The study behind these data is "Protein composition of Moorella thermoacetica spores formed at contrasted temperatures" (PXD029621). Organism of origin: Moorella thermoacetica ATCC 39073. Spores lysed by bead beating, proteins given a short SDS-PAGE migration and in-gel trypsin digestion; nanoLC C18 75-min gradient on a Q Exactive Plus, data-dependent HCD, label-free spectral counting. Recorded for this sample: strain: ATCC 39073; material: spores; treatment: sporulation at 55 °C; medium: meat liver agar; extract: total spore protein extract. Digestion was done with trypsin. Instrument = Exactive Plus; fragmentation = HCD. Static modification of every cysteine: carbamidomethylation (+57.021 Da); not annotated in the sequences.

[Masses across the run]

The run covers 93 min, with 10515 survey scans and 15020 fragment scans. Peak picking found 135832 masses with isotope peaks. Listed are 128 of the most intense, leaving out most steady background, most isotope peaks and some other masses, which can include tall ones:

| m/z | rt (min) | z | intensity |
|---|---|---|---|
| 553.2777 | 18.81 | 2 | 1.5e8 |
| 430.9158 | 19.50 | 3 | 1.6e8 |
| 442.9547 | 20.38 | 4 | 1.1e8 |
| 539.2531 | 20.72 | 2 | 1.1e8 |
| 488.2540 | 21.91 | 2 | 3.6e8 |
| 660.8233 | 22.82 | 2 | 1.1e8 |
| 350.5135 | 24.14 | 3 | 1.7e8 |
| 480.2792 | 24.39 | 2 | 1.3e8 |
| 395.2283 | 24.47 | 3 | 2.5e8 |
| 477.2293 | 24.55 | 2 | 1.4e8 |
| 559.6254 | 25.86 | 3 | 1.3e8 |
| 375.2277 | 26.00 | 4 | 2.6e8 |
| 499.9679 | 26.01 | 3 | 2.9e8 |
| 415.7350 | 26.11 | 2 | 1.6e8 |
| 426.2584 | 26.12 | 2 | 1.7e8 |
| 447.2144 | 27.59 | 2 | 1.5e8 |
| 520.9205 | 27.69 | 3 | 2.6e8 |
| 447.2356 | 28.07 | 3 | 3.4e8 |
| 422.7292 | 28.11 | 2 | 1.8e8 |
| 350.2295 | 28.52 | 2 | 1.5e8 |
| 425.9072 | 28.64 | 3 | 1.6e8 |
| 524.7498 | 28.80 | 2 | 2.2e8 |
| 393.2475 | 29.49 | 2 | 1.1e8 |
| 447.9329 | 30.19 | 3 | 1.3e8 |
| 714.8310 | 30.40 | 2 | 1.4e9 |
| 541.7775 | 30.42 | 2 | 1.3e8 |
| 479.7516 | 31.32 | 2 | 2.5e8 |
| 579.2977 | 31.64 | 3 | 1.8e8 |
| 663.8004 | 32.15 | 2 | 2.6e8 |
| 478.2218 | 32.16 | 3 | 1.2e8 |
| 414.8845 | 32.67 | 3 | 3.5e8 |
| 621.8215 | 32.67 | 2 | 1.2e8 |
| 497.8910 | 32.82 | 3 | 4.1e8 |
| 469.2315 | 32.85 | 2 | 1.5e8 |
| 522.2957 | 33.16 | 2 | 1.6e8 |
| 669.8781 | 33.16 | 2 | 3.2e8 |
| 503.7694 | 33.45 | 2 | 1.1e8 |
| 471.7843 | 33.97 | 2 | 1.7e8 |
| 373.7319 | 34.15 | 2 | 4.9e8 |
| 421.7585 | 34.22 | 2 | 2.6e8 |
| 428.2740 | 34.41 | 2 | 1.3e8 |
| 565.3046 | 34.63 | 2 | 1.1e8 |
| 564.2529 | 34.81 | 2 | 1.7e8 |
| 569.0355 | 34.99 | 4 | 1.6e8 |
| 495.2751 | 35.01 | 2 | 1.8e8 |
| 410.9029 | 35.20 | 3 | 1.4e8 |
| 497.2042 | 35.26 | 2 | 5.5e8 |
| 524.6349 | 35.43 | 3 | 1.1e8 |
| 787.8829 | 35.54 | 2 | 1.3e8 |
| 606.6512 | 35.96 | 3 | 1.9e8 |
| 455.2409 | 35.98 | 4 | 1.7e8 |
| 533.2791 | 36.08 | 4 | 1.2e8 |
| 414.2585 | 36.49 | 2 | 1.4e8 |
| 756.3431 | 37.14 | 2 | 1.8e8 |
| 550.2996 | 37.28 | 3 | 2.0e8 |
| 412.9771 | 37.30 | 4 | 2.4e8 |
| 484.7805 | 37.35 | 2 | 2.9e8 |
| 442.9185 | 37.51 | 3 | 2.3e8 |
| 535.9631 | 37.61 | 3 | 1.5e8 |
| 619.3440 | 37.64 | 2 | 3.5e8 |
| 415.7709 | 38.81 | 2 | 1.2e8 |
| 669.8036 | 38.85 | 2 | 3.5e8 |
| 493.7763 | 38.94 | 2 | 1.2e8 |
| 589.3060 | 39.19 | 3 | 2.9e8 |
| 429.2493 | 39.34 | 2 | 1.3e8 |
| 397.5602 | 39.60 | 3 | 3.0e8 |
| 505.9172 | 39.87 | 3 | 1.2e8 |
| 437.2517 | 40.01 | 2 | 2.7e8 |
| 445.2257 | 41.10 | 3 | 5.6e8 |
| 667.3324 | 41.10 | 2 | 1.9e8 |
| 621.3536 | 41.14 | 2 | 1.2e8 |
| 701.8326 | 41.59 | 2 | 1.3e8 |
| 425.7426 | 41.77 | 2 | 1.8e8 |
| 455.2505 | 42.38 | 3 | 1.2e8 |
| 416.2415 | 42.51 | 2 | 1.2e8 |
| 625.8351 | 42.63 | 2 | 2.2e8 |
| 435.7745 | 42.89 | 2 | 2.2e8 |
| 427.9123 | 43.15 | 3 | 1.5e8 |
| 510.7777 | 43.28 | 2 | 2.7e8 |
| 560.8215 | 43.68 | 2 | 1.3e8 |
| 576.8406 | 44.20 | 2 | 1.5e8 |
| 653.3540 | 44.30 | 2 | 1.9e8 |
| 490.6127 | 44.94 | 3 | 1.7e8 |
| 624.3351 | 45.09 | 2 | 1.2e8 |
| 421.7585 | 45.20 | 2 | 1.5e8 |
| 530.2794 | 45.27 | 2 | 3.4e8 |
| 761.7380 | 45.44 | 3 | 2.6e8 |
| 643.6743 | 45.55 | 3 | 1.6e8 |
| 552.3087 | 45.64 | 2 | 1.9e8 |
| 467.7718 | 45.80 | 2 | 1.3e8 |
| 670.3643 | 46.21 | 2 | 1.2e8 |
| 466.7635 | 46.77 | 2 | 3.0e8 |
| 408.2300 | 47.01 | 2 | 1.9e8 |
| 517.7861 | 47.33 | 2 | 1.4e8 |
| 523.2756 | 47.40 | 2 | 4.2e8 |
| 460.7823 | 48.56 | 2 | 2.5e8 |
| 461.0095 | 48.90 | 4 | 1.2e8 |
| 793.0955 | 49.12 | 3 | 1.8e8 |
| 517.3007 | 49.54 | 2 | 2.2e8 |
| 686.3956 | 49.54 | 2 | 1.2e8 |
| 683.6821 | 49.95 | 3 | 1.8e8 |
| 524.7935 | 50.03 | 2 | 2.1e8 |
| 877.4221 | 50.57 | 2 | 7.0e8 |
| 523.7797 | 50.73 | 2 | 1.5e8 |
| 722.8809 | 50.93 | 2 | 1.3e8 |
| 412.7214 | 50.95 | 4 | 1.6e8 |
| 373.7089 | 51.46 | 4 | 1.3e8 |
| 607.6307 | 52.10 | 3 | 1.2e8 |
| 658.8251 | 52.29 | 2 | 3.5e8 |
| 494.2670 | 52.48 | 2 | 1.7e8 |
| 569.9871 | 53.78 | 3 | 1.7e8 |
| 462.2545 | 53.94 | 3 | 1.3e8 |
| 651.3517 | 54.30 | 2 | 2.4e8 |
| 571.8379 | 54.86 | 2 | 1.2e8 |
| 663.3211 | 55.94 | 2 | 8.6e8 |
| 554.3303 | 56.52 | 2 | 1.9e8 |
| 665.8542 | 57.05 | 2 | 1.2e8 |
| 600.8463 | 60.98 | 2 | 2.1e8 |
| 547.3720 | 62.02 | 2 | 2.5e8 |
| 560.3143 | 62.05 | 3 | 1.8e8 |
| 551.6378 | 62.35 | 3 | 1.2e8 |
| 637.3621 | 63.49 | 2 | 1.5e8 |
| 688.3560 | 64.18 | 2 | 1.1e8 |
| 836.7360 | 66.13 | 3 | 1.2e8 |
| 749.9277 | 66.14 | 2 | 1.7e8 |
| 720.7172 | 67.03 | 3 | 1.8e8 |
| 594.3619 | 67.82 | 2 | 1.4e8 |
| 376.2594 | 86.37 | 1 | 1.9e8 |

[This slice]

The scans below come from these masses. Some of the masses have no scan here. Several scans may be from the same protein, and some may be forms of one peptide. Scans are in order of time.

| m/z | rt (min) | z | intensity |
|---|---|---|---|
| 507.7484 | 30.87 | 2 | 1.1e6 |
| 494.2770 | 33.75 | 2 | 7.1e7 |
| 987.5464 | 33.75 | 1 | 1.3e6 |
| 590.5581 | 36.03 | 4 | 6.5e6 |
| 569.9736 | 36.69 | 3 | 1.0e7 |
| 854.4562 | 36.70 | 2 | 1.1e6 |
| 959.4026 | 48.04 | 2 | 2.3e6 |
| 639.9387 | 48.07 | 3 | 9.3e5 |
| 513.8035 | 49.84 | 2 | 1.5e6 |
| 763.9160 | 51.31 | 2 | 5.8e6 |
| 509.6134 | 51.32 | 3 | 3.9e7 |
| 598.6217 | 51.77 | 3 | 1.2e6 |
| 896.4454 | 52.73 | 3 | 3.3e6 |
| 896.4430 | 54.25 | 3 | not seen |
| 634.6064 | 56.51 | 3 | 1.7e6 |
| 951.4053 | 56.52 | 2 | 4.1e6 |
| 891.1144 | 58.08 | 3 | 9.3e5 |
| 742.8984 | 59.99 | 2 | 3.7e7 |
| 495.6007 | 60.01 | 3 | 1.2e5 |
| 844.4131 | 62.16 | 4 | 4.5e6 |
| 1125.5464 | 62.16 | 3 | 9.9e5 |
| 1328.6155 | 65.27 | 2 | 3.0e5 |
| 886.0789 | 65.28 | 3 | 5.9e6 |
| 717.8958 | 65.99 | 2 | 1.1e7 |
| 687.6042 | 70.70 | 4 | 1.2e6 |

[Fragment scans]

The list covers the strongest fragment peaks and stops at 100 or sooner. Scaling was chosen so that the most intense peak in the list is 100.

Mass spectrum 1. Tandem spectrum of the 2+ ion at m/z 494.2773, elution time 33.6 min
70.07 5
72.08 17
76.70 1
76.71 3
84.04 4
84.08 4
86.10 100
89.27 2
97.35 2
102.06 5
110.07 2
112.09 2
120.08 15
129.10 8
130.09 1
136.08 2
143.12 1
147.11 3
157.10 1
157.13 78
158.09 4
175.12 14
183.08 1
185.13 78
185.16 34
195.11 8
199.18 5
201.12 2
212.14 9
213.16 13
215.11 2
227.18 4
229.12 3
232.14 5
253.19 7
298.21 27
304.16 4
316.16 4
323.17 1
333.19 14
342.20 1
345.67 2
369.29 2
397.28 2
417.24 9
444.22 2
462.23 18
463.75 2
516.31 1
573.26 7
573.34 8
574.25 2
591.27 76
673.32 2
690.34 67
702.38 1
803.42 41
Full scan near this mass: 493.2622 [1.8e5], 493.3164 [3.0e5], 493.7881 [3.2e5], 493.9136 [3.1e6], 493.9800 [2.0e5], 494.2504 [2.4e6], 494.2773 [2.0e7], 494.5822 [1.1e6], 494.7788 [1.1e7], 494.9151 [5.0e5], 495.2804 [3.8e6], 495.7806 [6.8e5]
Best candidate: ALLVEETGR
Posterior probability: 99%
From: Xylulose kinase (xylB, Q2RGW8)
Fragment matches: 72.08 (Imm-V), 84.04 (Imm-E-H2O), 86.10 (Imm-L/I), 102.06 (Imm-E), 112.09 (Imm-R-NH3), 157.13 (a2), 158.09 (y1-NH3), 175.12 (y1), 185.13 (b2), 185.16 (int. LV-CO), 199.18 (int. LL-CO), 201.12 (int. VE-CO), 213.16 (int. LV), 215.11 (y2-NH3), 227.18 (int. LL), 229.12 (int. VE), 232.14 (y2), 298.21 (b3), 316.16 (y3-NH3), 333.19 (y3), 342.20 (int. LVE), 345.67 (y6 2+), 369.29 (a4), 397.28 (b4), 444.22 (y4-H2O), 462.23 (y4), 573.26 (y5-H2O), 574.25 (y5-NH3), 591.27 (y5), 690.34 (y6), 803.42 (y7)

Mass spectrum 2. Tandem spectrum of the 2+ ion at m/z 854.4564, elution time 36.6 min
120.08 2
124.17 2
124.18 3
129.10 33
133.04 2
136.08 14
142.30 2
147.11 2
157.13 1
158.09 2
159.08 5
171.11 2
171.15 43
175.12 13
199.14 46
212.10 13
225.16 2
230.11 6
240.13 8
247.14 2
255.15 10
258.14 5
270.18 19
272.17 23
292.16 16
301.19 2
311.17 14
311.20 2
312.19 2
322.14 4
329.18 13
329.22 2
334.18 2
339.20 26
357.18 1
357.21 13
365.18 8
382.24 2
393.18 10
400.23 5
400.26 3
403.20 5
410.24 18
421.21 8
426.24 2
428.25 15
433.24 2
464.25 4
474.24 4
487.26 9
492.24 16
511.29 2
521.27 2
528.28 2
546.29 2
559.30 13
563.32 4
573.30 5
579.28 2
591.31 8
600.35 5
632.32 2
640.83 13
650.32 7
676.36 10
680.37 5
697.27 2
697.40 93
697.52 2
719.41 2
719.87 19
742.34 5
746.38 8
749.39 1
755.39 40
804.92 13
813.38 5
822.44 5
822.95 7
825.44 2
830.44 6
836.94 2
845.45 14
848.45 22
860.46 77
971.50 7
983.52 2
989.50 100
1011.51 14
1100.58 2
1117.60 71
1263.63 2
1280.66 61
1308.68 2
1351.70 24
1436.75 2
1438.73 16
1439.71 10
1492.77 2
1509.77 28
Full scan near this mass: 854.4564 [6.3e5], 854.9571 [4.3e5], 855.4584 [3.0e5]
Best candidate: VVASAYKEYPLSQPR
Posterior probability: 99%
From: Xylulose kinase (xylB, Q2RGW8)
Fragment matches: 136.08 (Imm-Y), 158.09 (y1-NH3), 159.08 (int. AS), 171.11 (int. VA), 171.15 (a2), 175.12 (y1), 199.14 (b2), 212.10 (int. ASA-H2O), 230.11 (int. ASA), 240.13 (int. KE-H2O), 255.15 (y2-NH3), 258.14 (int. KE), 270.18 (b3), 272.17 (y2), 292.16 (int. YK), 311.17 (int. LSQ-H2O), 322.14 (int. SAY), 329.18 (int. LSQ), 329.22 (a4), 339.20 (b4-H2O), 357.21 (b4), 393.18 (int. ASAY), 400.23 (y3), 403.20 (int. YKE-H2O), 410.24 (b5-H2O), 421.21 (int. YKE), 426.24 (int. PLSQ), 428.25 (b5), 487.26 (y4), 492.24 (int. AYKE), 559.30 (y9 2+), 563.32 (a6), 573.30 (b6-H2O), 591.31 (b6), 600.35 (y5), 632.32 (y10-NH3 2+), 640.83 (y10 2+), 676.36 (y11 2+), 680.37 (y6-NH3), 697.40 (y6), 719.41 (b7), 719.87 (y12 2+), 746.38 (y13-H2O 2+), 755.39 (y13 2+), 804.92 (y14 2+), 830.44 (b8-H2O), 845.45 (parent-H2O 2+), 848.45 (b8), 860.46 (y7), 971.50 (y8-H2O), 983.52 (a9), 989.50 (y8), 1011.51 (b9), 1100.58 (y9-NH3), 1117.60 (y9), 1263.63 (y10-NH3), 1280.66 (y10), 1308.68 (b12), 1351.70 (y11), 1436.75 (b13), 1438.73 (y12), 1509.77 (y13)

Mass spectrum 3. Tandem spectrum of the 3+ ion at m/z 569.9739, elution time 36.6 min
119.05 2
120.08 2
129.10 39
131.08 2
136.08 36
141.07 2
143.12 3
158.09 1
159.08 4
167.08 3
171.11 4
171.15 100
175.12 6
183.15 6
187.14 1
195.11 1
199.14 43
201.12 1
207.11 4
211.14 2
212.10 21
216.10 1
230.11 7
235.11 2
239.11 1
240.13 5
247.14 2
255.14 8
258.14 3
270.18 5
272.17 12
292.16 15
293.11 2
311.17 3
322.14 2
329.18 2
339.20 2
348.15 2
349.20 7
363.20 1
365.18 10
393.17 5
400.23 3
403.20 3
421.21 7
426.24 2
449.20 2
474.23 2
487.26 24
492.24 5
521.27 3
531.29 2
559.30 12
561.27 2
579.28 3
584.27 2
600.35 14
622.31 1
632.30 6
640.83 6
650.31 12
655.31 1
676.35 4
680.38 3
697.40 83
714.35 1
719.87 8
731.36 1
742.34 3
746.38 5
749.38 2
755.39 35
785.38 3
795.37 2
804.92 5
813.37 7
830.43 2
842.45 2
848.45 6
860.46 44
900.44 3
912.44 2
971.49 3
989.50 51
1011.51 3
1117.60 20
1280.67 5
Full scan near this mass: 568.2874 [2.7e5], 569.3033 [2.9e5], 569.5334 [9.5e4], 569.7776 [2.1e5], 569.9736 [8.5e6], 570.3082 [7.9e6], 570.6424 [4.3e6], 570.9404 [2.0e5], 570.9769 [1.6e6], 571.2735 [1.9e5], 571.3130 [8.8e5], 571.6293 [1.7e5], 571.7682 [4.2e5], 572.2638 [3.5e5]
The same neutral mass as scan 2, in a different charge state and at about the same time. Shared peaks include that scan's y9, y9 2+, y10, y10 2+, y11 2+, y12 2+, y13 2+ and y14 2+.
Best candidate: VVASAYKEYPLSQPR
Posterior probability: 99%
From: Xylulose kinase (xylB, Q2RGW8)
Fragment matches: 131.08 (int. AS-CO), 136.08 (Imm-Y), 141.07 (int. AS-H2O), 143.12 (int. VA-CO), 158.09 (y1-NH3), 159.08 (int. AS), 171.11 (int. VA), 171.15 (a2), 175.12 (y1), 183.15 (int. PL-CO), 199.14 (b2), 201.12 (int. LS), 207.11 (int. AY-CO), 211.14 (int. PL), 212.10 (int. ASA-H2O), 216.10 (int. SQ), 230.11 (int. ASA), 235.11 (int. AY), 240.13 (int. KE-H2O), 255.14 (y2-NH3), 258.14 (int. KE), 270.18 (b3), 272.17 (y2), 292.16 (y5-NH3 2+), 293.11 (int. EY), 311.17 (int. LSQ-H2O), 322.14 (int. SAY), 329.18 (int. LSQ), 339.20 (b4-H2O), 349.20 (y6 2+), 363.20 (int. AYK), 393.17 (int. ASAY), 400.23 (y3), 403.20 (int. YKE-H2O), 421.21 (int. YKE), 426.24 (int. PLSQ), 487.26 (y4), 492.24 (int. AYKE), 559.30 (y9 2+), 584.27 (int. YKEY), 600.35 (y5), 640.83 (y10 2+), 676.35 (y11 2+), 680.38 (y6-NH3), 697.40 (y6), 719.87 (y12 2+), 746.38 (y13-H2O 2+), 755.39 (y13 2+), 804.92 (y14 2+), 830.43 (b8-H2O), 842.45 (y7-H2O), 848.45 (b8), 860.46 (y7), 971.49 (y8-H2O), 989.50 (y8), 1011.51 (b9), 1117.60 (y9), 1280.67 (y10)

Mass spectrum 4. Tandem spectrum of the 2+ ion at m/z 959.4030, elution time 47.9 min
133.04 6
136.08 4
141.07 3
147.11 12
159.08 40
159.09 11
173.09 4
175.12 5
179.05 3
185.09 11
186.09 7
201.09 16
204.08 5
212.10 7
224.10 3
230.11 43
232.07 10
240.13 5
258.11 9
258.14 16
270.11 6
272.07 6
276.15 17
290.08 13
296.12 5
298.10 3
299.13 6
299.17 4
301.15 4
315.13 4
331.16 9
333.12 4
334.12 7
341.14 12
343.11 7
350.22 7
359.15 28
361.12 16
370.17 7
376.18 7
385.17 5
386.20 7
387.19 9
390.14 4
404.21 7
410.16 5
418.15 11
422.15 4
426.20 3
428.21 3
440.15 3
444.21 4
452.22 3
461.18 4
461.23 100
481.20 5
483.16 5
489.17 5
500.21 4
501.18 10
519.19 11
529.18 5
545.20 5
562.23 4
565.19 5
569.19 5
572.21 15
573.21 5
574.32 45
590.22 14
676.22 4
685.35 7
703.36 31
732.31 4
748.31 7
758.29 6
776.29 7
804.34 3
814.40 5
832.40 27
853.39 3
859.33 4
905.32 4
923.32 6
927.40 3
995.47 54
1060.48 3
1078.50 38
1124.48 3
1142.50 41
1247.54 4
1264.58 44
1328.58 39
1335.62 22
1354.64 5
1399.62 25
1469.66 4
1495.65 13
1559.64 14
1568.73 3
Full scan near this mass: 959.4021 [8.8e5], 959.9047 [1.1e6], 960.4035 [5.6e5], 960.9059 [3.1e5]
Best candidate: TGAECAWM(ox)YEEIGQEK
Posterior probability: 99%
From: Xylulose kinase (xylB, Q2RGW8)
Fragment matches: 133.04 (Imm-C(cam)), 136.08 (Imm-Y), 141.07 (b2-H2O), 147.11 (y1), 159.08 (b2), 159.09 (Imm-W), 173.09 (int. AE-CO), 186.09 (int. GQ), 201.09 (int. AE), 204.08 (int. CA-CO), 212.10 (b3-H2O), 230.11 (b3), 232.07 (int. CA), 258.11 (int. QE), 258.14 (y2-H2O), 272.07 (int. EC-H2O), 276.15 (y2), 290.08 (int. EC), 299.17 (int. IGQ), 315.13 (int. GQE), 331.16 (a4), 334.12 (int. WM(ox)), 341.14 (b4-H2O), 343.11 (int. AEC-H2O), 359.15 (b4), 361.12 (int. AEC), 386.20 (y3-H2O), 387.19 (y3-NH3), 404.21 (y3), 418.15 (int. CAW), 422.15 (int. YEE), 428.21 (int. EIGQ), 440.15 (int. M(ox)YE), 444.21 (y4-NH3), 461.23 (y4), 501.18 (b5-H2O), 519.19 (b5), 562.23 (a6), 565.19 (int. CAWM(ox)), 569.19 (int. M(ox)YEE), 572.21 (b6-H2O), 574.32 (y5), 590.22 (b6), 685.35 (y6-H2O), 703.36 (y6), 758.29 (b7-H2O), 832.40 (y7), 905.32 (b8-H2O), 927.40 (parent-CH4SO 2+), 995.47 (y8), 1078.50 (y9-CH4SO), 1124.48 (y9-H2O), 1142.50 (y9), 1264.58 (y10-CH4SO), 1328.58 (y10), 1335.62 (y11-CH4SO), 1399.62 (y11), 1495.65 (y12-CH4SO), 1559.64 (y12)

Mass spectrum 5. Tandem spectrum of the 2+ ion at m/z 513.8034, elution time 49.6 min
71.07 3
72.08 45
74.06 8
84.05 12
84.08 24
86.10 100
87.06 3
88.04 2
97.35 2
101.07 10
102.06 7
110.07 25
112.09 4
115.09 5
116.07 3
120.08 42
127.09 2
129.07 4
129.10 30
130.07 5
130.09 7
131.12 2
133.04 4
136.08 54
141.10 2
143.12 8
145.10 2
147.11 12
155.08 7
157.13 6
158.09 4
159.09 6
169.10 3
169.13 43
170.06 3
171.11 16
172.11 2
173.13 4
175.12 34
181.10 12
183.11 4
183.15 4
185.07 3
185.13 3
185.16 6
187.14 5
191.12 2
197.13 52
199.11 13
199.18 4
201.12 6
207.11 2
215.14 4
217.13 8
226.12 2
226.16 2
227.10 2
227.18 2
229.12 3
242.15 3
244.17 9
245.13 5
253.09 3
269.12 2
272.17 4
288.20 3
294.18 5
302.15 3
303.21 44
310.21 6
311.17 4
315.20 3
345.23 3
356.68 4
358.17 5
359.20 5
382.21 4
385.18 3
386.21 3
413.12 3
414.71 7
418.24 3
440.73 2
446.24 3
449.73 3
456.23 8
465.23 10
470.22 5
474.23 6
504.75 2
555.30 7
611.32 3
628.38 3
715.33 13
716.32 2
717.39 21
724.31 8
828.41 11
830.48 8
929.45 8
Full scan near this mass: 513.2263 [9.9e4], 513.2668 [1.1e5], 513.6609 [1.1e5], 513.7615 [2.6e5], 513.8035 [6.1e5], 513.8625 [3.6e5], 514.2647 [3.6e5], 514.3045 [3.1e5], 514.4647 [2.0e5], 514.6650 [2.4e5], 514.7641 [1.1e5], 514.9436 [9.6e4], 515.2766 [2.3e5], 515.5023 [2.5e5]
Best candidate: PVLPGFTAPK
Posterior probability: 95%
From: Xylulose kinase (xylB, Q2RGW8)
Fragment matches: 72.08 (Imm-V), 74.06 (Imm-T), 84.08 (Imm-K-NH3), 86.10 (Imm-L/I), 120.08 (Imm-F), 129.10 (y1-H2O), 130.09 (y1-NH3), 147.11 (y1), 169.13 (a2), 197.13 (b2), 226.16 (y2-H2O), 244.17 (y2), 302.15 (int. PGF), 310.21 (b3), 315.20 (y3), 359.20 (y7 2+), 474.23 (int. PGFTA), 717.39 (y7), 830.48 (y8)

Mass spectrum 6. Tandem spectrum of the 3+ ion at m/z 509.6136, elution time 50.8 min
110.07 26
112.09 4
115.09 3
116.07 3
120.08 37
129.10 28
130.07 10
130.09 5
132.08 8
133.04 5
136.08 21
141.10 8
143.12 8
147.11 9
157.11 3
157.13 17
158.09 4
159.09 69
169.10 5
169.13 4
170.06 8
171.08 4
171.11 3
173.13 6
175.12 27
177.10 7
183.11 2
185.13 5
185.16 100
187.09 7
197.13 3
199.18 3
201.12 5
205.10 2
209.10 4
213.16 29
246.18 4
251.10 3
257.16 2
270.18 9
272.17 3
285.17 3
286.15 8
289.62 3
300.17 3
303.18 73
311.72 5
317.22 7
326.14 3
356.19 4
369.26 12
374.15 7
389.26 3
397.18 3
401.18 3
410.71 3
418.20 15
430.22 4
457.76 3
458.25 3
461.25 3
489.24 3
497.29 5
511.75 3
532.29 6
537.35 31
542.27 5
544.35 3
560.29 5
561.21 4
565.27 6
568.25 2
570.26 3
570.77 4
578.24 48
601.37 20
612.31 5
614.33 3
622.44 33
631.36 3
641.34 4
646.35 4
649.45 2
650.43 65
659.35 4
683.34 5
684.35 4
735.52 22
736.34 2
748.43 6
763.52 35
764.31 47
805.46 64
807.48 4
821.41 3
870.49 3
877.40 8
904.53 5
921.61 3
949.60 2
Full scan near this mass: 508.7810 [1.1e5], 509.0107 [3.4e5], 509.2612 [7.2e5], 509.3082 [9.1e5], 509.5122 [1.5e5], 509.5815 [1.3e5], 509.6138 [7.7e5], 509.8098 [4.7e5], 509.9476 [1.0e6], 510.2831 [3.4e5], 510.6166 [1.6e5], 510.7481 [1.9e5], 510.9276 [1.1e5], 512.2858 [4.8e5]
Best candidate: VLRPAILWCDQR
Posterior probability: 99%
From: Xylulose kinase (xylB, Q2RGW8)
Fragment matches: 112.09 (Imm-R-NH3), 133.04 (Imm-C(cam)), 141.10 (int. PA-CO), 157.11 (y1-H2O), 157.13 (int. AI-CO), 158.09 (y1-NH3), 159.09 (Imm-W), 169.10 (int. PA), 175.12 (y1), 185.13 (int. AI), 185.16 (a2), 213.16 (b2), 272.17 (int. LW-CO), 285.17 (y2-H2O), 286.15 (y2-NH3), 289.62 (y4 2+), 300.17 (int. LW), 303.18 (y2), 369.26 (b3), 374.15 (y5-NH3 2+), 401.18 (y3-NH3), 418.20 (y3), 537.35 (b5), 561.21 (y4-NH3), 578.24 (y4), 622.44 (a6), 650.43 (b6), 735.52 (a7), 763.52 (b7), 764.31 (y5), 877.40 (y6), 949.60 (b8)

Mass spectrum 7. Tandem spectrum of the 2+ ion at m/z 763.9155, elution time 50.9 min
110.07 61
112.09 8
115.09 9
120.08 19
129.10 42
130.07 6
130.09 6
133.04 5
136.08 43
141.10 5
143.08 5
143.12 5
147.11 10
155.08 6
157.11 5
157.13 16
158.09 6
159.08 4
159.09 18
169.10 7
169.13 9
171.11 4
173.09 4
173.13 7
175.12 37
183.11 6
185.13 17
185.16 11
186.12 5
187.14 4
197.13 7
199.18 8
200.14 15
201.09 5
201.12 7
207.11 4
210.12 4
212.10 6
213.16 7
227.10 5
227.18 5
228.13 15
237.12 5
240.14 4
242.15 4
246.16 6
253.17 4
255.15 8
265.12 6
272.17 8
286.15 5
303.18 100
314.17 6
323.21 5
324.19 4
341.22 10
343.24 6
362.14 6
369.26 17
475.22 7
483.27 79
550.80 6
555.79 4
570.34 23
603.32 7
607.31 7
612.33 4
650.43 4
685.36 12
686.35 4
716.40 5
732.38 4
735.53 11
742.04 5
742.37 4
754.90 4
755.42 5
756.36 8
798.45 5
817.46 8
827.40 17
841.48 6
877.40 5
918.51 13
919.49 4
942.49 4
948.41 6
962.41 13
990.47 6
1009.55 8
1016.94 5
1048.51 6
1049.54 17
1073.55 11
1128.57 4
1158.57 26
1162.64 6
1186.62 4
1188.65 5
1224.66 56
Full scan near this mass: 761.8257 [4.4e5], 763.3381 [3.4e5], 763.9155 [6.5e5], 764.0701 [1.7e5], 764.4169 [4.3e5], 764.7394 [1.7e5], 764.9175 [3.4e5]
Same neutral mass as scan 6, in a different charge state and at about the same time. Recurring here: that scan's b2, b3, b6, y1, y2 and y6.
Best candidate: VLRPAILWCDQR
Posterior probability: 99%
From: Xylulose kinase (xylB, Q2RGW8)
Fragment matches: 112.09 (Imm-R-NH3), 133.04 (Imm-C(cam)), 157.11 (y1-H2O), 158.09 (y1-NH3), 159.09 (Imm-W), 175.12 (y1), 185.16 (a2), 213.16 (b2), 286.15 (y2-NH3), 303.18 (y2), 369.26 (b3), 650.43 (b6), 877.40 (y6), 1158.57 (y9), 1224.66 (b10)

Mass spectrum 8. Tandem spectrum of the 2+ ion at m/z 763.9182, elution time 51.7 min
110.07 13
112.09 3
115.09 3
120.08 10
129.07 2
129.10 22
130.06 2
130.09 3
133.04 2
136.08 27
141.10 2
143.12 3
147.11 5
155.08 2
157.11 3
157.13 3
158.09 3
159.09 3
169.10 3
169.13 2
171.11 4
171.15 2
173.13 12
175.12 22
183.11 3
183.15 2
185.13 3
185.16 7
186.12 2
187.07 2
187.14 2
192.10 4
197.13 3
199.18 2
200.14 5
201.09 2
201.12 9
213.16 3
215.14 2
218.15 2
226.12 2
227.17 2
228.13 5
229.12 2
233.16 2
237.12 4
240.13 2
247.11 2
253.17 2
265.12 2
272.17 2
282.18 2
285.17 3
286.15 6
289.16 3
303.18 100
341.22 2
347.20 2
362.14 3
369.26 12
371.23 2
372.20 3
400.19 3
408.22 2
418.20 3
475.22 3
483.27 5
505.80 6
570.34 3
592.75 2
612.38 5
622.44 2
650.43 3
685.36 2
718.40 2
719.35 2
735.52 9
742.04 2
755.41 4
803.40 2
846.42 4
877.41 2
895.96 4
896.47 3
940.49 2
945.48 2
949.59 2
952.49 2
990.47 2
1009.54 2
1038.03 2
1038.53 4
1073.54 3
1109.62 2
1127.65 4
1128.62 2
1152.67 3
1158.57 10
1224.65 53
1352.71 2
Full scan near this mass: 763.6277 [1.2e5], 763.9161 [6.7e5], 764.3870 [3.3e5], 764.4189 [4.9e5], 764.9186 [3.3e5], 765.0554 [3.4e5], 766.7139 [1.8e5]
Same neutral mass as scan 6, in a different charge state. Shared peaks include that scan's b2, b3, b6, b8, y1, y2 and y3.
Best candidate: VLRPAILWCDQR
Posterior probability: 99%
From: Xylulose kinase (xylB, Q2RGW8)
Fragment matches: 112.09 (Imm-R-NH3), 133.04 (Imm-C(cam)), 141.10 (int. PA-CO), 157.11 (y1-H2O), 157.13 (int. AI-CO), 158.09 (y1-NH3), 159.09 (Imm-W), 169.10 (int. PA), 175.12 (y1), 185.13 (int. AI), 185.16 (a2), 199.18 (int. IL-CO), 213.16 (b2), 227.17 (int. IL), 282.18 (int. PAI), 285.17 (y2-H2O), 286.15 (y2-NH3), 303.18 (y2), 369.26 (b3), 400.19 (y3-H2O), 418.20 (y3), 622.44 (a6), 650.43 (b6), 949.59 (b8), 990.47 (y7), 1158.57 (y9), 1224.65 (b10), 1352.71 (b11)

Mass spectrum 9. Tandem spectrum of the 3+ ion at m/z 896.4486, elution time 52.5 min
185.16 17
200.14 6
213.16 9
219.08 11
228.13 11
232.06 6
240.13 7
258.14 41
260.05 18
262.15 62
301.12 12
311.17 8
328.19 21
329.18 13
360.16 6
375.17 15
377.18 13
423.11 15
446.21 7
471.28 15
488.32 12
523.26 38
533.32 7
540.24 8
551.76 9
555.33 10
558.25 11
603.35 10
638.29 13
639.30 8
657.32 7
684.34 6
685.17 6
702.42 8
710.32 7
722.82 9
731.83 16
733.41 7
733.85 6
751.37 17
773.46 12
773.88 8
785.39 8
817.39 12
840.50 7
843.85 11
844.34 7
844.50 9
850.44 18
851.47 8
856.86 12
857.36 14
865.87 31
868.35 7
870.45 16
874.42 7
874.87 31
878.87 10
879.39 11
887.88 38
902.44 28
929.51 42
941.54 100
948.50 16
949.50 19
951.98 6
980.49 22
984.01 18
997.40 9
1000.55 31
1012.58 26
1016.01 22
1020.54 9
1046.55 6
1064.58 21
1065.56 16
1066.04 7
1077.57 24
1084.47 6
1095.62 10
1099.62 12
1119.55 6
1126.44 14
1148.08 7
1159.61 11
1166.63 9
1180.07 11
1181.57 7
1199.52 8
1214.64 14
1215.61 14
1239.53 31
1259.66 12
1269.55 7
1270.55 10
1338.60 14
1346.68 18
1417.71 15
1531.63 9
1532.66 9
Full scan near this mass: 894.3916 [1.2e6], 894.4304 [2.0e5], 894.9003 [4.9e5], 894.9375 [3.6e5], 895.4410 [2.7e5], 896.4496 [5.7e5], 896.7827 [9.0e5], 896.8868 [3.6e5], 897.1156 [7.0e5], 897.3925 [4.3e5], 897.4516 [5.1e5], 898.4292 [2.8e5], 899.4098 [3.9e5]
Best candidate: SGLAGGDVAGVGLSGQM(ox)HGAVVLDANYR
Posterior probability: 99%
From: Xylulose kinase (xylB, Q2RGW8)
Fragment matches: 228.13 (int. VAG), 240.13 (b3-H2O), 258.14 (b3), 301.12 (int. DAN), 311.17 (b4-H2O), 328.19 (int. VLD), 329.18 (b4), 523.26 (y4), 540.24 (b7-H2O), 558.25 (b7), 638.29 (y5), 657.32 (b8), 751.37 (y6), 773.88 (y14 2+), 785.39 (b10), 817.39 (y15 2+), 850.44 (y7), 870.45 (y17-CH4SO 2+), 902.44 (y17 2+), 948.50 (y19-CH4SO 2+), 949.50 (y8), 951.98 (y18 2+), 980.49 (y19 2+), 984.01 (y20-CH4SO 2+), 1016.01 (y20 2+), 1020.54 (y9), 1077.57 (y10), 1148.08 (y24-CH4SO 2+), 1180.07 (y24 2+), 1214.64 (y11)

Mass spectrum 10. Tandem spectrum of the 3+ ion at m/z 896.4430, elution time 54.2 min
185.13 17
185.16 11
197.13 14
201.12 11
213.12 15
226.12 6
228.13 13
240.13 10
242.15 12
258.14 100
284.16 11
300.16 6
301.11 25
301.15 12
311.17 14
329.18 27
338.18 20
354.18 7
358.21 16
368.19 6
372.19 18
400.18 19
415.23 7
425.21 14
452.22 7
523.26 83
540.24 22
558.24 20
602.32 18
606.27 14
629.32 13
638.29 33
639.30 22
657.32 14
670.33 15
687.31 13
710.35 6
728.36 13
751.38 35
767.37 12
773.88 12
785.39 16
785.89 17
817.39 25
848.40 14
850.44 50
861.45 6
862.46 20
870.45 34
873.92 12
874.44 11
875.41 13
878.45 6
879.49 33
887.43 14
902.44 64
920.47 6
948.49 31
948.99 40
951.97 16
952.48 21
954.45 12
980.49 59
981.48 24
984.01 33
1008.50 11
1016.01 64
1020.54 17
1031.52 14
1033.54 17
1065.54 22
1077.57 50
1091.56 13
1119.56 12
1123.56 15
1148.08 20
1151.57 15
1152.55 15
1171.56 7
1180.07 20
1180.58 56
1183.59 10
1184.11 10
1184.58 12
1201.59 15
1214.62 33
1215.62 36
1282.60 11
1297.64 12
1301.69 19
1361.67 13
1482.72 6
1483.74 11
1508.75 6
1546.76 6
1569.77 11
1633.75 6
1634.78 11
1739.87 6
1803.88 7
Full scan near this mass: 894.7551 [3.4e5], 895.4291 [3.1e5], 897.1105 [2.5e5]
Same precursor as scan 9, but 2 min later. Recurring here: scan 9's y11, y14 2+, y15 2+, y17 2+, y18 2+, y19 2+, y20 2+ and y24 2+.
Best candidate: SGLAGGDVAGVGLSGQM(ox)HGAVVLDANYR
Posterior probability: 99%
From: Xylulose kinase (xylB, Q2RGW8)
Fragment matches: 185.13 (int. LA), 201.12 (int. LS), 228.13 (int. VAG), 240.13 (b3-H2O), 242.15 (int. GLA), 258.14 (b3), 300.16 (int. LDA), 301.11 (int. DAN), 311.17 (b4-H2O), 329.18 (b4), 338.18 (y2), 368.19 (b5-H2O), 425.21 (b6-H2O), 452.22 (y3), 523.26 (y4), 540.24 (b7-H2O), 558.24 (b7), 638.29 (y5), 639.30 (b8-H2O), 657.32 (b8), 710.35 (b9-H2O), 728.36 (b9), 751.38 (y6), 767.37 (b10-H2O), 773.88 (y14 2+), 785.39 (b10), 817.39 (y15 2+), 850.44 (y7), 870.45 (y17-CH4SO 2+), 873.92 (y16 2+), 902.44 (y17 2+), 948.49 (y19-CH4SO 2+), 948.99 (y19-CH4SO 2+ isotope), 951.97 (y18 2+), 952.48 (y18 2+ isotope), 980.49 (y19 2+), 984.01 (y20-CH4SO 2+), 1016.01 (y20 2+), 1020.54 (y9), 1033.54 (y21-CH4SO 2+), 1065.54 (y21 2+), 1077.57 (y10), 1119.56 (y23-CH4SO 2+), 1123.56 (b14-H2O), 1148.08 (y24-CH4SO 2+), 1151.57 (y23 2+), 1171.56 (y24-NH3 2+), 1180.07 (y24 2+), 1180.58 (y24 2+ isotope), 1214.62 (y11), 1215.62 (y11 isotope), 1361.67 (y12), 1546.76 (y14), 1569.77 (y15-CH4SO), 1633.75 (y15), 1739.87 (y17-CH4SO), 1803.88 (y17)

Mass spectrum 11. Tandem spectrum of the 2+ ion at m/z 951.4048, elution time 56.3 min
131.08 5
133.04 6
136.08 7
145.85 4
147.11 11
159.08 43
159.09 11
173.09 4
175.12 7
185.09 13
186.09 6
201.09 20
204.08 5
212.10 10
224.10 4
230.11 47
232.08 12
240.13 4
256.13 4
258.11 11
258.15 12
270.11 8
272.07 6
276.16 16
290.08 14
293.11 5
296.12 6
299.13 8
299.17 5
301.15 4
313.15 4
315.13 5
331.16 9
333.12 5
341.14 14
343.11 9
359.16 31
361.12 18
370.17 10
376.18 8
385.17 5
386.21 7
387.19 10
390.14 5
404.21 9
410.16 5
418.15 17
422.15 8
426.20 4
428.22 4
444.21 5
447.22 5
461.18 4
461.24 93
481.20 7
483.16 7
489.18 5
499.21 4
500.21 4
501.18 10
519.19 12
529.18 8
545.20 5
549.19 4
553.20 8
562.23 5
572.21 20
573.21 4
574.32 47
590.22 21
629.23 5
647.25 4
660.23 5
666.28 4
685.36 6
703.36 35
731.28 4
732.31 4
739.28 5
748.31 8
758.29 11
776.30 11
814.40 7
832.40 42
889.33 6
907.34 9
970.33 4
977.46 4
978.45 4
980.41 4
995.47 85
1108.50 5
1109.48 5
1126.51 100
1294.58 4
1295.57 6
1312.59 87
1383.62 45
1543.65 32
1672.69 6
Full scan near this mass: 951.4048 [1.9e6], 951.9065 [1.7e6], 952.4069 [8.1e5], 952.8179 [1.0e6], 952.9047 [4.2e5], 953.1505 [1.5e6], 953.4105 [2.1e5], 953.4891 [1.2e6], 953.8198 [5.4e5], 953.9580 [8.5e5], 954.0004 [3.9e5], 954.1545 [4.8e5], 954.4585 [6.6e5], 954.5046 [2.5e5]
Against scan 4, this peptide measures about 16.00 Da lighter. The peaks in common include scan 4's y1, y2, y3, y4, y5, y6, y7 and y8. Moved by the same mass: that scan's y9 to 1126.51, y10 to 1312.59, y11 to 1383.62, y12 to 1543.65.
Best candidate: TGAECAWMYEEIGQEK
Posterior probability: 99%
From: Xylulose kinase (xylB, Q2RGW8)
Fragment matches: 131.08 (a2), 133.04 (Imm-C(cam)), 136.08 (Imm-Y), 147.11 (y1), 159.08 (b2), 159.09 (Imm-W), 173.09 (int. AE-CO), 186.09 (int. GQ), 201.09 (int. AE), 204.08 (int. CA-CO), 212.10 (b3-H2O), 230.11 (b3), 232.08 (int. CA), 258.15 (y2-H2O), 272.07 (int. EC-H2O), 276.16 (y2), 290.08 (int. EC), 293.11 (int. YE), 299.17 (int. IGQ), 331.16 (a4), 341.14 (b4-H2O), 343.11 (int. AEC-H2O), 359.16 (b4), 361.12 (int. AEC), 386.21 (y3-H2O), 387.19 (y3-NH3), 404.21 (y3), 418.15 (int. CAW), 422.15 (int. YEE), 444.21 (y4-NH3), 461.24 (y4), 501.18 (b5-H2O), 519.19 (b5), 549.19 (int. CAWM), 553.20 (int. MYEE), 562.23 (a6), 572.21 (b6-H2O), 574.32 (y5), 590.22 (b6), 703.36 (y6), 748.31 (a7), 758.29 (b7-H2O), 776.30 (b7), 832.40 (y7), 889.33 (b8-H2O), 907.34 (b8), 977.46 (y8-H2O), 978.45 (y8-NH3), 995.47 (y8), 1108.50 (y9-H2O), 1109.48 (y9-NH3), 1126.51 (y9), 1294.58 (y10-H2O), 1295.57 (y10-NH3), 1312.59 (y10), 1383.62 (y11), 1543.65 (y12), 1672.69 (y13)

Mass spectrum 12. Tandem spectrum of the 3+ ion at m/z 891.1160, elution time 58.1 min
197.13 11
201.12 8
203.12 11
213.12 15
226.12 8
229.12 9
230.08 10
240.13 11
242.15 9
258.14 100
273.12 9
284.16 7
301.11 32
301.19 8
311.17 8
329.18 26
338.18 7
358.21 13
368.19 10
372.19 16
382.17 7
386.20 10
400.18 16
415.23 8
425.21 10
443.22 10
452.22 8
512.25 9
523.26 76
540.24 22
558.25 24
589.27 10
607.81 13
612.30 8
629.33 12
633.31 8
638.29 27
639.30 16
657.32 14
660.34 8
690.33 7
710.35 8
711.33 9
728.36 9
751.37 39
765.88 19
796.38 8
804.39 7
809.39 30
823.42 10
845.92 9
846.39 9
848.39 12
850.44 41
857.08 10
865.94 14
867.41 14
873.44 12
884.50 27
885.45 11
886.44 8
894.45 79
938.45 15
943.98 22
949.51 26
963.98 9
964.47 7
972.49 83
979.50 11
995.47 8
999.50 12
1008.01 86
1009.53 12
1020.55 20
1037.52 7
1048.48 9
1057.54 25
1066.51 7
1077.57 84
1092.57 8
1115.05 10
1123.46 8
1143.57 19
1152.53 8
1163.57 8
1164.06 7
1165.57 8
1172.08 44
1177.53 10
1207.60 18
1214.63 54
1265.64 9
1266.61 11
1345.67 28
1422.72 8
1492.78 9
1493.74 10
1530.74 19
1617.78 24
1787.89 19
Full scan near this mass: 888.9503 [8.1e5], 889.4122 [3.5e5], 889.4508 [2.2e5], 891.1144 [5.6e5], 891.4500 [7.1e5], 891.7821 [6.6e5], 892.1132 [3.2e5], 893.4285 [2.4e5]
Compared with scan 10, the neutral mass is about 15.98 Da lighter. Recurring here: scan 10's y3, y4, y5, y6, y7, y9, y10 and y11. Shifted by that mass, divided by the ion's charge: scan 10's y12 to 1345.67, y14 2+ to 765.88, y15 to 1617.78, y15 2+ to 809.39, y16 2+ to 865.94.
Best candidate: SGLAGGDVAGVGLSGQMHGAVVLDANYR
Posterior probability: 99%
From: Xylulose kinase (xylB, Q2RGW8)
Fragment matches: 201.12 (int. LS), 229.12 (int. LD), 230.08 (int. GGD), 240.13 (b3-H2O), 242.15 (int. GLA), 258.14 (b3), 273.12 (int. SGQ), 301.11 (int. DAN), 301.19 (a4), 311.17 (b4-H2O), 329.18 (b4), 338.18 (y2), 358.21 (a5), 368.19 (b5-H2O), 386.20 (b5), 415.23 (a6), 425.21 (b6-H2O), 443.22 (b6), 452.22 (y3), 523.26 (y4), 540.24 (b7-H2O), 558.25 (b7), 607.81 (y11 2+), 629.33 (a8), 638.29 (y5), 639.30 (b8-H2O), 657.32 (b8), 710.35 (b9-H2O), 728.36 (b9), 751.37 (y6), 765.88 (y14 2+), 809.39 (y15 2+), 850.44 (y7), 865.94 (y16 2+), 894.45 (y17 2+), 943.98 (y18 2+), 949.51 (y8), 963.98 (y19-NH3 2+), 972.49 (y19 2+), 999.50 (y20-NH3 2+), 1008.01 (y20 2+), 1020.55 (y9), 1057.54 (y21 2+), 1077.57 (y10), 1115.05 (y22 2+), 1143.57 (y23 2+), 1163.57 (y24-NH3 2+), 1172.08 (y24 2+), 1207.60 (y25 2+), 1214.63 (y11), 1345.67 (y12), 1530.74 (y14), 1617.78 (y15), 1787.89 (y17)

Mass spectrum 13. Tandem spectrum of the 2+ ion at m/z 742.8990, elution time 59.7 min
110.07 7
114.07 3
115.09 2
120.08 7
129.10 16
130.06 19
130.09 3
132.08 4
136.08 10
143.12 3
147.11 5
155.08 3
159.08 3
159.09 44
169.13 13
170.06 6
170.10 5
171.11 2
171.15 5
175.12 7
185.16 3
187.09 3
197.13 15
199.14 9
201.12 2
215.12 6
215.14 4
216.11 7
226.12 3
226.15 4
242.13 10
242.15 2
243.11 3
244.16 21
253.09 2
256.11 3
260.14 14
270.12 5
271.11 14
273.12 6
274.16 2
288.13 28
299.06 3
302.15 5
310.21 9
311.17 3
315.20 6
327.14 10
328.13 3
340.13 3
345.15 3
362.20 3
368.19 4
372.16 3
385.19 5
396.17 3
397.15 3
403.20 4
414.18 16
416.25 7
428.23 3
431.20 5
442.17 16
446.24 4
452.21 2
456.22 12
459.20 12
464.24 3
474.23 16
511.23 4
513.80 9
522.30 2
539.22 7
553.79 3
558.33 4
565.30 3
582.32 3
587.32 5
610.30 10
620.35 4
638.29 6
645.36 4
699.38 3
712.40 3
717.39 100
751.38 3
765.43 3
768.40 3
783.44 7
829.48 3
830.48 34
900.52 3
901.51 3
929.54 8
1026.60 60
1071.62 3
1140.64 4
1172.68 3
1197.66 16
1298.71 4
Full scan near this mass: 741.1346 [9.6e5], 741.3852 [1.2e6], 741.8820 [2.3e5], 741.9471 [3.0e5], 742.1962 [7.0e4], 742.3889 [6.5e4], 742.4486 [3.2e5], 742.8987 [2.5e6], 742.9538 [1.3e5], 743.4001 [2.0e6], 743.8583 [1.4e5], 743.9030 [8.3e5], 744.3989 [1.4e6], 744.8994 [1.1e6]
Compared with scan 5, this peptide measures about 458.19 Da heavier. The peaks in common include scan 5's y1, y2, y3, y7 and y8. Shifted by that mass: scan 5's b3 to 768.40 (b7 here).
Best candidate: WTGNPVLPGFTAPK
Posterior probability: 99%
From: Xylulose kinase (xylB, Q2RGW8)
Fragment matches: 120.08 (Imm-F), 129.10 (y1-H2O), 130.09 (y1-NH3), 147.11 (y1), 155.08 (int. PG), 159.08 (int. TG), 159.09 (Imm-W), 169.13 (int. PV-CO), 197.13 (int. PV), 226.15 (y2-H2O), 244.16 (y2), 260.14 (a2), 270.12 (b2-H2O), 273.12 (int. TGN), 288.13 (b2), 302.15 (int. PGF), 310.21 (int. PVL), 311.17 (int. NPV), 315.20 (y3), 327.14 (b3-H2O), 345.15 (b3), 368.19 (int. GNPV), 403.20 (int. PGFT), 416.25 (y4), 431.20 (a4), 442.17 (b4-NH3), 459.20 (b4), 474.23 (int. PGFTA), 513.80 (y10 2+), 539.22 (b5-NH3), 638.29 (b6-NH3), 699.38 (y7-H2O), 717.39 (y7), 751.38 (b7-NH3), 768.40 (b7), 830.48 (y8), 929.54 (y9), 1026.60 (y10), 1140.64 (y11), 1197.66 (y12), 1298.71 (y13)

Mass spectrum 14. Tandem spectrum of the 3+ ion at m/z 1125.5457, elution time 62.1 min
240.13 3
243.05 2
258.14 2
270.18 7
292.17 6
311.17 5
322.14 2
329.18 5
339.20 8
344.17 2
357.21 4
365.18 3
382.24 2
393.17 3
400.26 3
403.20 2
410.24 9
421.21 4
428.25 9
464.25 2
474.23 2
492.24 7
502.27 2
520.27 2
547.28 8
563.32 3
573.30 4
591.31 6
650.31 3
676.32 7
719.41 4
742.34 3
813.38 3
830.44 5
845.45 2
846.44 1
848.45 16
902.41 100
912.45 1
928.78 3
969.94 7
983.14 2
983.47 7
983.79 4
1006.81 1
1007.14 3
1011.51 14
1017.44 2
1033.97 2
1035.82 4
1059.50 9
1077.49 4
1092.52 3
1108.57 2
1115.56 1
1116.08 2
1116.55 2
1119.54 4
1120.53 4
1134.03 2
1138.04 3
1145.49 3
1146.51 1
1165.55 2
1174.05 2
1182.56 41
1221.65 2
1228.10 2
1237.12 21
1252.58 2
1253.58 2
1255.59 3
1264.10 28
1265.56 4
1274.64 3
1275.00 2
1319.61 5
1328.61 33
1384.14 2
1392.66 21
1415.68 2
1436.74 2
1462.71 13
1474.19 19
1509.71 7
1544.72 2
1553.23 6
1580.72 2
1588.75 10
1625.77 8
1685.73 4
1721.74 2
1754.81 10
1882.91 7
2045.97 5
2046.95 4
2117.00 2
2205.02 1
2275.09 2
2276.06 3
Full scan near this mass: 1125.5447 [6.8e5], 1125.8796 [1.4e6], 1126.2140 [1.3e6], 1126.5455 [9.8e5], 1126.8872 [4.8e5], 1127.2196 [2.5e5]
Relative to scan 3, the neutral mass is about 1666.72 Da heavier. The peaks in common include that scan's b3, b8 and b9. Shifted by that mass, divided by the ion's charge: scan 3's y6 2+ to 1182.56 (y19 2+ here), y9 2+ to 1392.66 (y22 2+ here), y10 2+ to 1474.19 (y23 2+ here), y11 2+ to 1509.71 (y24 2+ here), y12 2+ to 1553.23 (y25 2+ here).
Best candidate: VVASAYKEYPLSQPRPGWAEQDPEEWWR
Posterior probability: 99%
From: Xylulose kinase (xylB, Q2RGW8)
Fragment matches: 240.13 (int. KE-H2O), 258.14 (int. KE), 270.18 (b3), 292.17 (int. YK), 311.17 (int. LSQ-H2O), 322.14 (int. SAY), 329.18 (int. LSQ), 339.20 (b4-H2O), 344.17 (y2-NH3), 357.21 (b4), 393.17 (int. ASAY), 400.26 (a5), 403.20 (int. YKE-H2O), 410.24 (b5-H2O), 421.21 (int. YKE), 428.25 (b5), 492.24 (int. AYKE), 547.28 (y3), 563.32 (a6), 573.30 (b6-H2O), 591.31 (b6), 676.32 (y4), 719.41 (b7), 830.44 (b8-H2O), 845.45 (b15 2+), 848.45 (b8), 902.41 (y6), 969.94 (y15 2+), 1011.51 (b9), 1017.44 (y7), 1033.97 (y16 2+), 1035.82 (y25 3+), 1059.50 (y26 3+), 1077.49 (y17 2+), 1092.52 (y27 3+), 1108.57 (b10), 1115.56 (b20 2+), 1119.54 (parent-H2O 3+), 1134.03 (y18 2+), 1174.05 (y19-NH3 2+), 1182.56 (y19 2+), 1221.65 (b11), 1228.10 (b22-H2O 2+), 1237.12 (b22 2+), 1264.10 (y20 2+), 1319.61 (y21-H2O 2+), 1328.61 (y21 2+), 1384.14 (y22-NH3 2+), 1392.66 (y22 2+), 1436.74 (b13), 1474.19 (y23 2+), 1509.71 (y24 2+), 1544.72 (y25-NH3 2+), 1553.23 (y25 2+), 1588.75 (y26 2+), 1685.73 (y13)

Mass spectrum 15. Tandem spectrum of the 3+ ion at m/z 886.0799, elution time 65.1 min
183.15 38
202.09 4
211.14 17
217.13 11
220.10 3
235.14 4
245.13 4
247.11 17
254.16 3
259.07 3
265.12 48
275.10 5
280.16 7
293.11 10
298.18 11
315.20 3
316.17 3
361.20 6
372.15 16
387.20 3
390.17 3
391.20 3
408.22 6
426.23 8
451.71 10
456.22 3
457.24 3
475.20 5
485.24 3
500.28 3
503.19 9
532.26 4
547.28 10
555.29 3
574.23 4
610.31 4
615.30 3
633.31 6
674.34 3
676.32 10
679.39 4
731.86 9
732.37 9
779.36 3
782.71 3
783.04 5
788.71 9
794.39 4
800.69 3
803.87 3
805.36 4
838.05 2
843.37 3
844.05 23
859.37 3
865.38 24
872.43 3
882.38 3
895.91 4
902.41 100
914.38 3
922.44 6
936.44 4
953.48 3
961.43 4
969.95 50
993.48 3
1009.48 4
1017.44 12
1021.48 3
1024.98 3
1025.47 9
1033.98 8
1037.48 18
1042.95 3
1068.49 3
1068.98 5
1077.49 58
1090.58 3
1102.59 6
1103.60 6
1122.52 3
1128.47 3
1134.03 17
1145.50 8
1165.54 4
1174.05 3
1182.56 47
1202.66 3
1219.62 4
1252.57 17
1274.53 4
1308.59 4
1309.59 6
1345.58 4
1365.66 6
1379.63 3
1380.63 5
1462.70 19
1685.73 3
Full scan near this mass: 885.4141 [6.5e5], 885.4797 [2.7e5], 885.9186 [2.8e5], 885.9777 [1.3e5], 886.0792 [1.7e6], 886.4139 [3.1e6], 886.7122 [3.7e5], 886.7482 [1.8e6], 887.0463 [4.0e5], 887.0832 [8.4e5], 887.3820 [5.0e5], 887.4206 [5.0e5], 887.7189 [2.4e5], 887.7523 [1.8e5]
Relative to scan 14, the neutral mass is about 718.40 Da lighter. Shared peaks include scan 14's y6, y7, y13, y15 2+, y16 2+, y17 2+, y18 2+ and y19 2+. Shifted by that mass: that scan's b9 to 293.11 (b2 here).
Best candidate: EYPLSQPRPGWAEQDPEEWWR
Posterior probability: 99%
From: Xylulose kinase (xylB, Q2RGW8)
Fragment matches: 183.15 (int. PL-CO), 211.14 (int. PL), 254.16 (int. PR), 265.12 (a2), 275.10 (b2-H2O), 280.16 (int. PLS-H2O), 293.11 (b2), 298.18 (int. PLS), 361.20 (y2), 372.15 (b3-H2O), 390.17 (b3), 426.23 (int. PLSQ), 451.71 (y6 2+), 485.24 (b4-H2O), 547.28 (y3), 676.32 (y4), 679.39 (int. PLSQPR), 788.71 (y19 3+), 805.36 (y5), 843.37 (y13 2+), 902.41 (y6), 953.48 (b8-H2O), 961.43 (y15-NH3 2+), 969.95 (y15 2+), 1017.44 (y7), 1024.98 (y16-H2O 2+), 1025.47 (y16-NH3 2+), 1033.98 (y16 2+), 1068.49 (y17-H2O 2+), 1068.98 (y17-NH3 2+), 1077.49 (y17 2+), 1128.47 (y8-NH3), 1134.03 (y18 2+), 1145.50 (y8), 1174.05 (y19-NH3 2+), 1182.56 (y19 2+), 1274.53 (y9), 1345.58 (y10), 1365.66 (b12-NH3), 1685.73 (y13)

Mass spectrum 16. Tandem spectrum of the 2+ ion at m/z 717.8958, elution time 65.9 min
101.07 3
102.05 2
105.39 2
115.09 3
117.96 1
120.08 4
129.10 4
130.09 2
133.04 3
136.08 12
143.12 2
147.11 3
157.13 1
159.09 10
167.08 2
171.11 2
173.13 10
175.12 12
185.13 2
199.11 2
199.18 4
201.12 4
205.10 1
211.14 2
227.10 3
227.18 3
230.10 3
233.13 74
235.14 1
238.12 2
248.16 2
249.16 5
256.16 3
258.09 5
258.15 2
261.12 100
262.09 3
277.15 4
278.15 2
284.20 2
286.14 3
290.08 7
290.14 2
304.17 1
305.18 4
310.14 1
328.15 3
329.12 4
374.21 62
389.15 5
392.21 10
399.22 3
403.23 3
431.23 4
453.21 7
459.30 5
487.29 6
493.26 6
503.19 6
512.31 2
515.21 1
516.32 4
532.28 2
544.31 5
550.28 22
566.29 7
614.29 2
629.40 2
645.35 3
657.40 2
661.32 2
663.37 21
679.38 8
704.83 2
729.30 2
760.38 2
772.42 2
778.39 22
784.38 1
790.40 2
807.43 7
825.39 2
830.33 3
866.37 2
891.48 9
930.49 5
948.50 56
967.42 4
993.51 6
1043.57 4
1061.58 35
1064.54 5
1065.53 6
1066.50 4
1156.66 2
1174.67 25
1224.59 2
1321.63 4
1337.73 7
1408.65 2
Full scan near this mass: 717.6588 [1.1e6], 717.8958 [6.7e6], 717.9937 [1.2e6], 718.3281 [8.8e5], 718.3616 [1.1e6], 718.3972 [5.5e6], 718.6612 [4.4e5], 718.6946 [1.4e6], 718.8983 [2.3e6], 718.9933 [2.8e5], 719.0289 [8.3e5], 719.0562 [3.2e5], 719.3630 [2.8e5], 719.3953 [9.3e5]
Best candidate: PYLLGIDIGTSGTK
Posterior probability: 99%
From: Xylulose kinase (xylB, Q2RGW8)
Fragment matches: 129.10 (y1-H2O), 130.09 (y1-NH3), 136.08 (Imm-Y), 143.12 (int. LG-CO), 147.11 (y1), 171.11 (int. LG), 199.18 (int. LL-CO), 227.18 (int. LL), 233.13 (a2), 248.16 (y2), 249.16 (int. YL-CO), 261.12 (b2), 277.15 (int. YL), 284.20 (int. LLG), 286.14 (int. GID), 305.18 (y3), 374.21 (b3), 392.21 (y4), 399.22 (int. LGID), 459.30 (a4), 487.29 (b4), 493.26 (y5), 516.32 (a5), 544.31 (b5), 550.28 (y6), 629.40 (a6), 645.35 (y7-H2O), 657.40 (b6), 663.37 (y7), 760.38 (y8-H2O), 772.42 (b7), 778.39 (y8), 891.48 (y9), 930.49 (y10-H2O), 948.50 (y10), 1043.57 (b10), 1061.58 (y11), 1156.66 (y12-H2O), 1174.67 (y12), 1337.73 (y13)
Probable co-eluting peptide: CEVNPETPCAWQLIYDR, charge 3, m/z 717.66; its peaks: 175.12 (y1), 290.08 (b2), 290.14 (y2), 389.15 (b3), 453.21 (y3), 503.19 (b4), 566.29 (y4), 679.38 (y5), 807.43 (y6), 830.33 (b7), 993.51 (y7), 1064.54 (y8), 1224.59 (y9), 1321.63 (y10)

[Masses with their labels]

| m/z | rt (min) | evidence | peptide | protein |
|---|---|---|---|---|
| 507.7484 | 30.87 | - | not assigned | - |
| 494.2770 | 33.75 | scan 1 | ALLVEETGR | xylB |
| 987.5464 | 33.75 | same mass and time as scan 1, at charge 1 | ALLVEETGR | xylB |
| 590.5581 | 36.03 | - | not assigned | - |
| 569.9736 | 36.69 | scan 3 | VVASAYKEYPLSQPR | xylB |
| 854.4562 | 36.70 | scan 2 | VVASAYKEYPLSQPR | xylB |
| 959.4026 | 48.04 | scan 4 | TGAECAWM(ox)YEEIGQEK | xylB |
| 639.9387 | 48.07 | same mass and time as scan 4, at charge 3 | TGAECAWM(ox)YEEIGQEK | xylB |
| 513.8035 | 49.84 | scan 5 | PVLPGFTAPK | xylB |
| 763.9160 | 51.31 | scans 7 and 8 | VLRPAILWCDQR | xylB |
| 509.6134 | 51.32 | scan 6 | VLRPAILWCDQR | xylB |
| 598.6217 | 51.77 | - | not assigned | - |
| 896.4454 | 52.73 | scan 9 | SGLAGGDVAGVGLSGQM(ox)HGAVVLDANYR | xylB |
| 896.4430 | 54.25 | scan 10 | SGLAGGDVAGVGLSGQM(ox)HGAVVLDANYR | xylB |
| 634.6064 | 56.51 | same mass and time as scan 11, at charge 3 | TGAECAWMYEEIGQEK | xylB |
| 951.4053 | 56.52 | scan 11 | TGAECAWMYEEIGQEK | xylB |
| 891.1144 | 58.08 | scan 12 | SGLAGGDVAGVGLSGQMHGAVVLDANYR | xylB |
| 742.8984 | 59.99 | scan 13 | WTGNPVLPGFTAPK | xylB |
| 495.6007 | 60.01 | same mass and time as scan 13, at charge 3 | WTGNPVLPGFTAPK | xylB |
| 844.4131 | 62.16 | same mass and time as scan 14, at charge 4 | VVASAYKEYPLSQPRPGWAEQDPEEWWR | xylB |
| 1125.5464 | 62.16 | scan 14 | VVASAYKEYPLSQPRPGWAEQDPEEWWR | xylB |
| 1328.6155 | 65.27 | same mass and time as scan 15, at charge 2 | EYPLSQPRPGWAEQDPEEWWR | xylB |
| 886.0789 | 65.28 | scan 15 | EYPLSQPRPGWAEQDPEEWWR | xylB |
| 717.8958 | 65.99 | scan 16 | PYLLGIDIGTSGTK | xylB |
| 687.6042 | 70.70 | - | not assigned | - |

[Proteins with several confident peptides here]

- Scans 1, 2, 3, 4, 5, 6, 7, 8, 9, 10, 11, 12, 13, 14, 15 and 16: 10 peptides of Xylulose kinase (xylB, Q2RGW8). These scans cover residues 2-52, 65-120 and 124-137 of its 509 residues.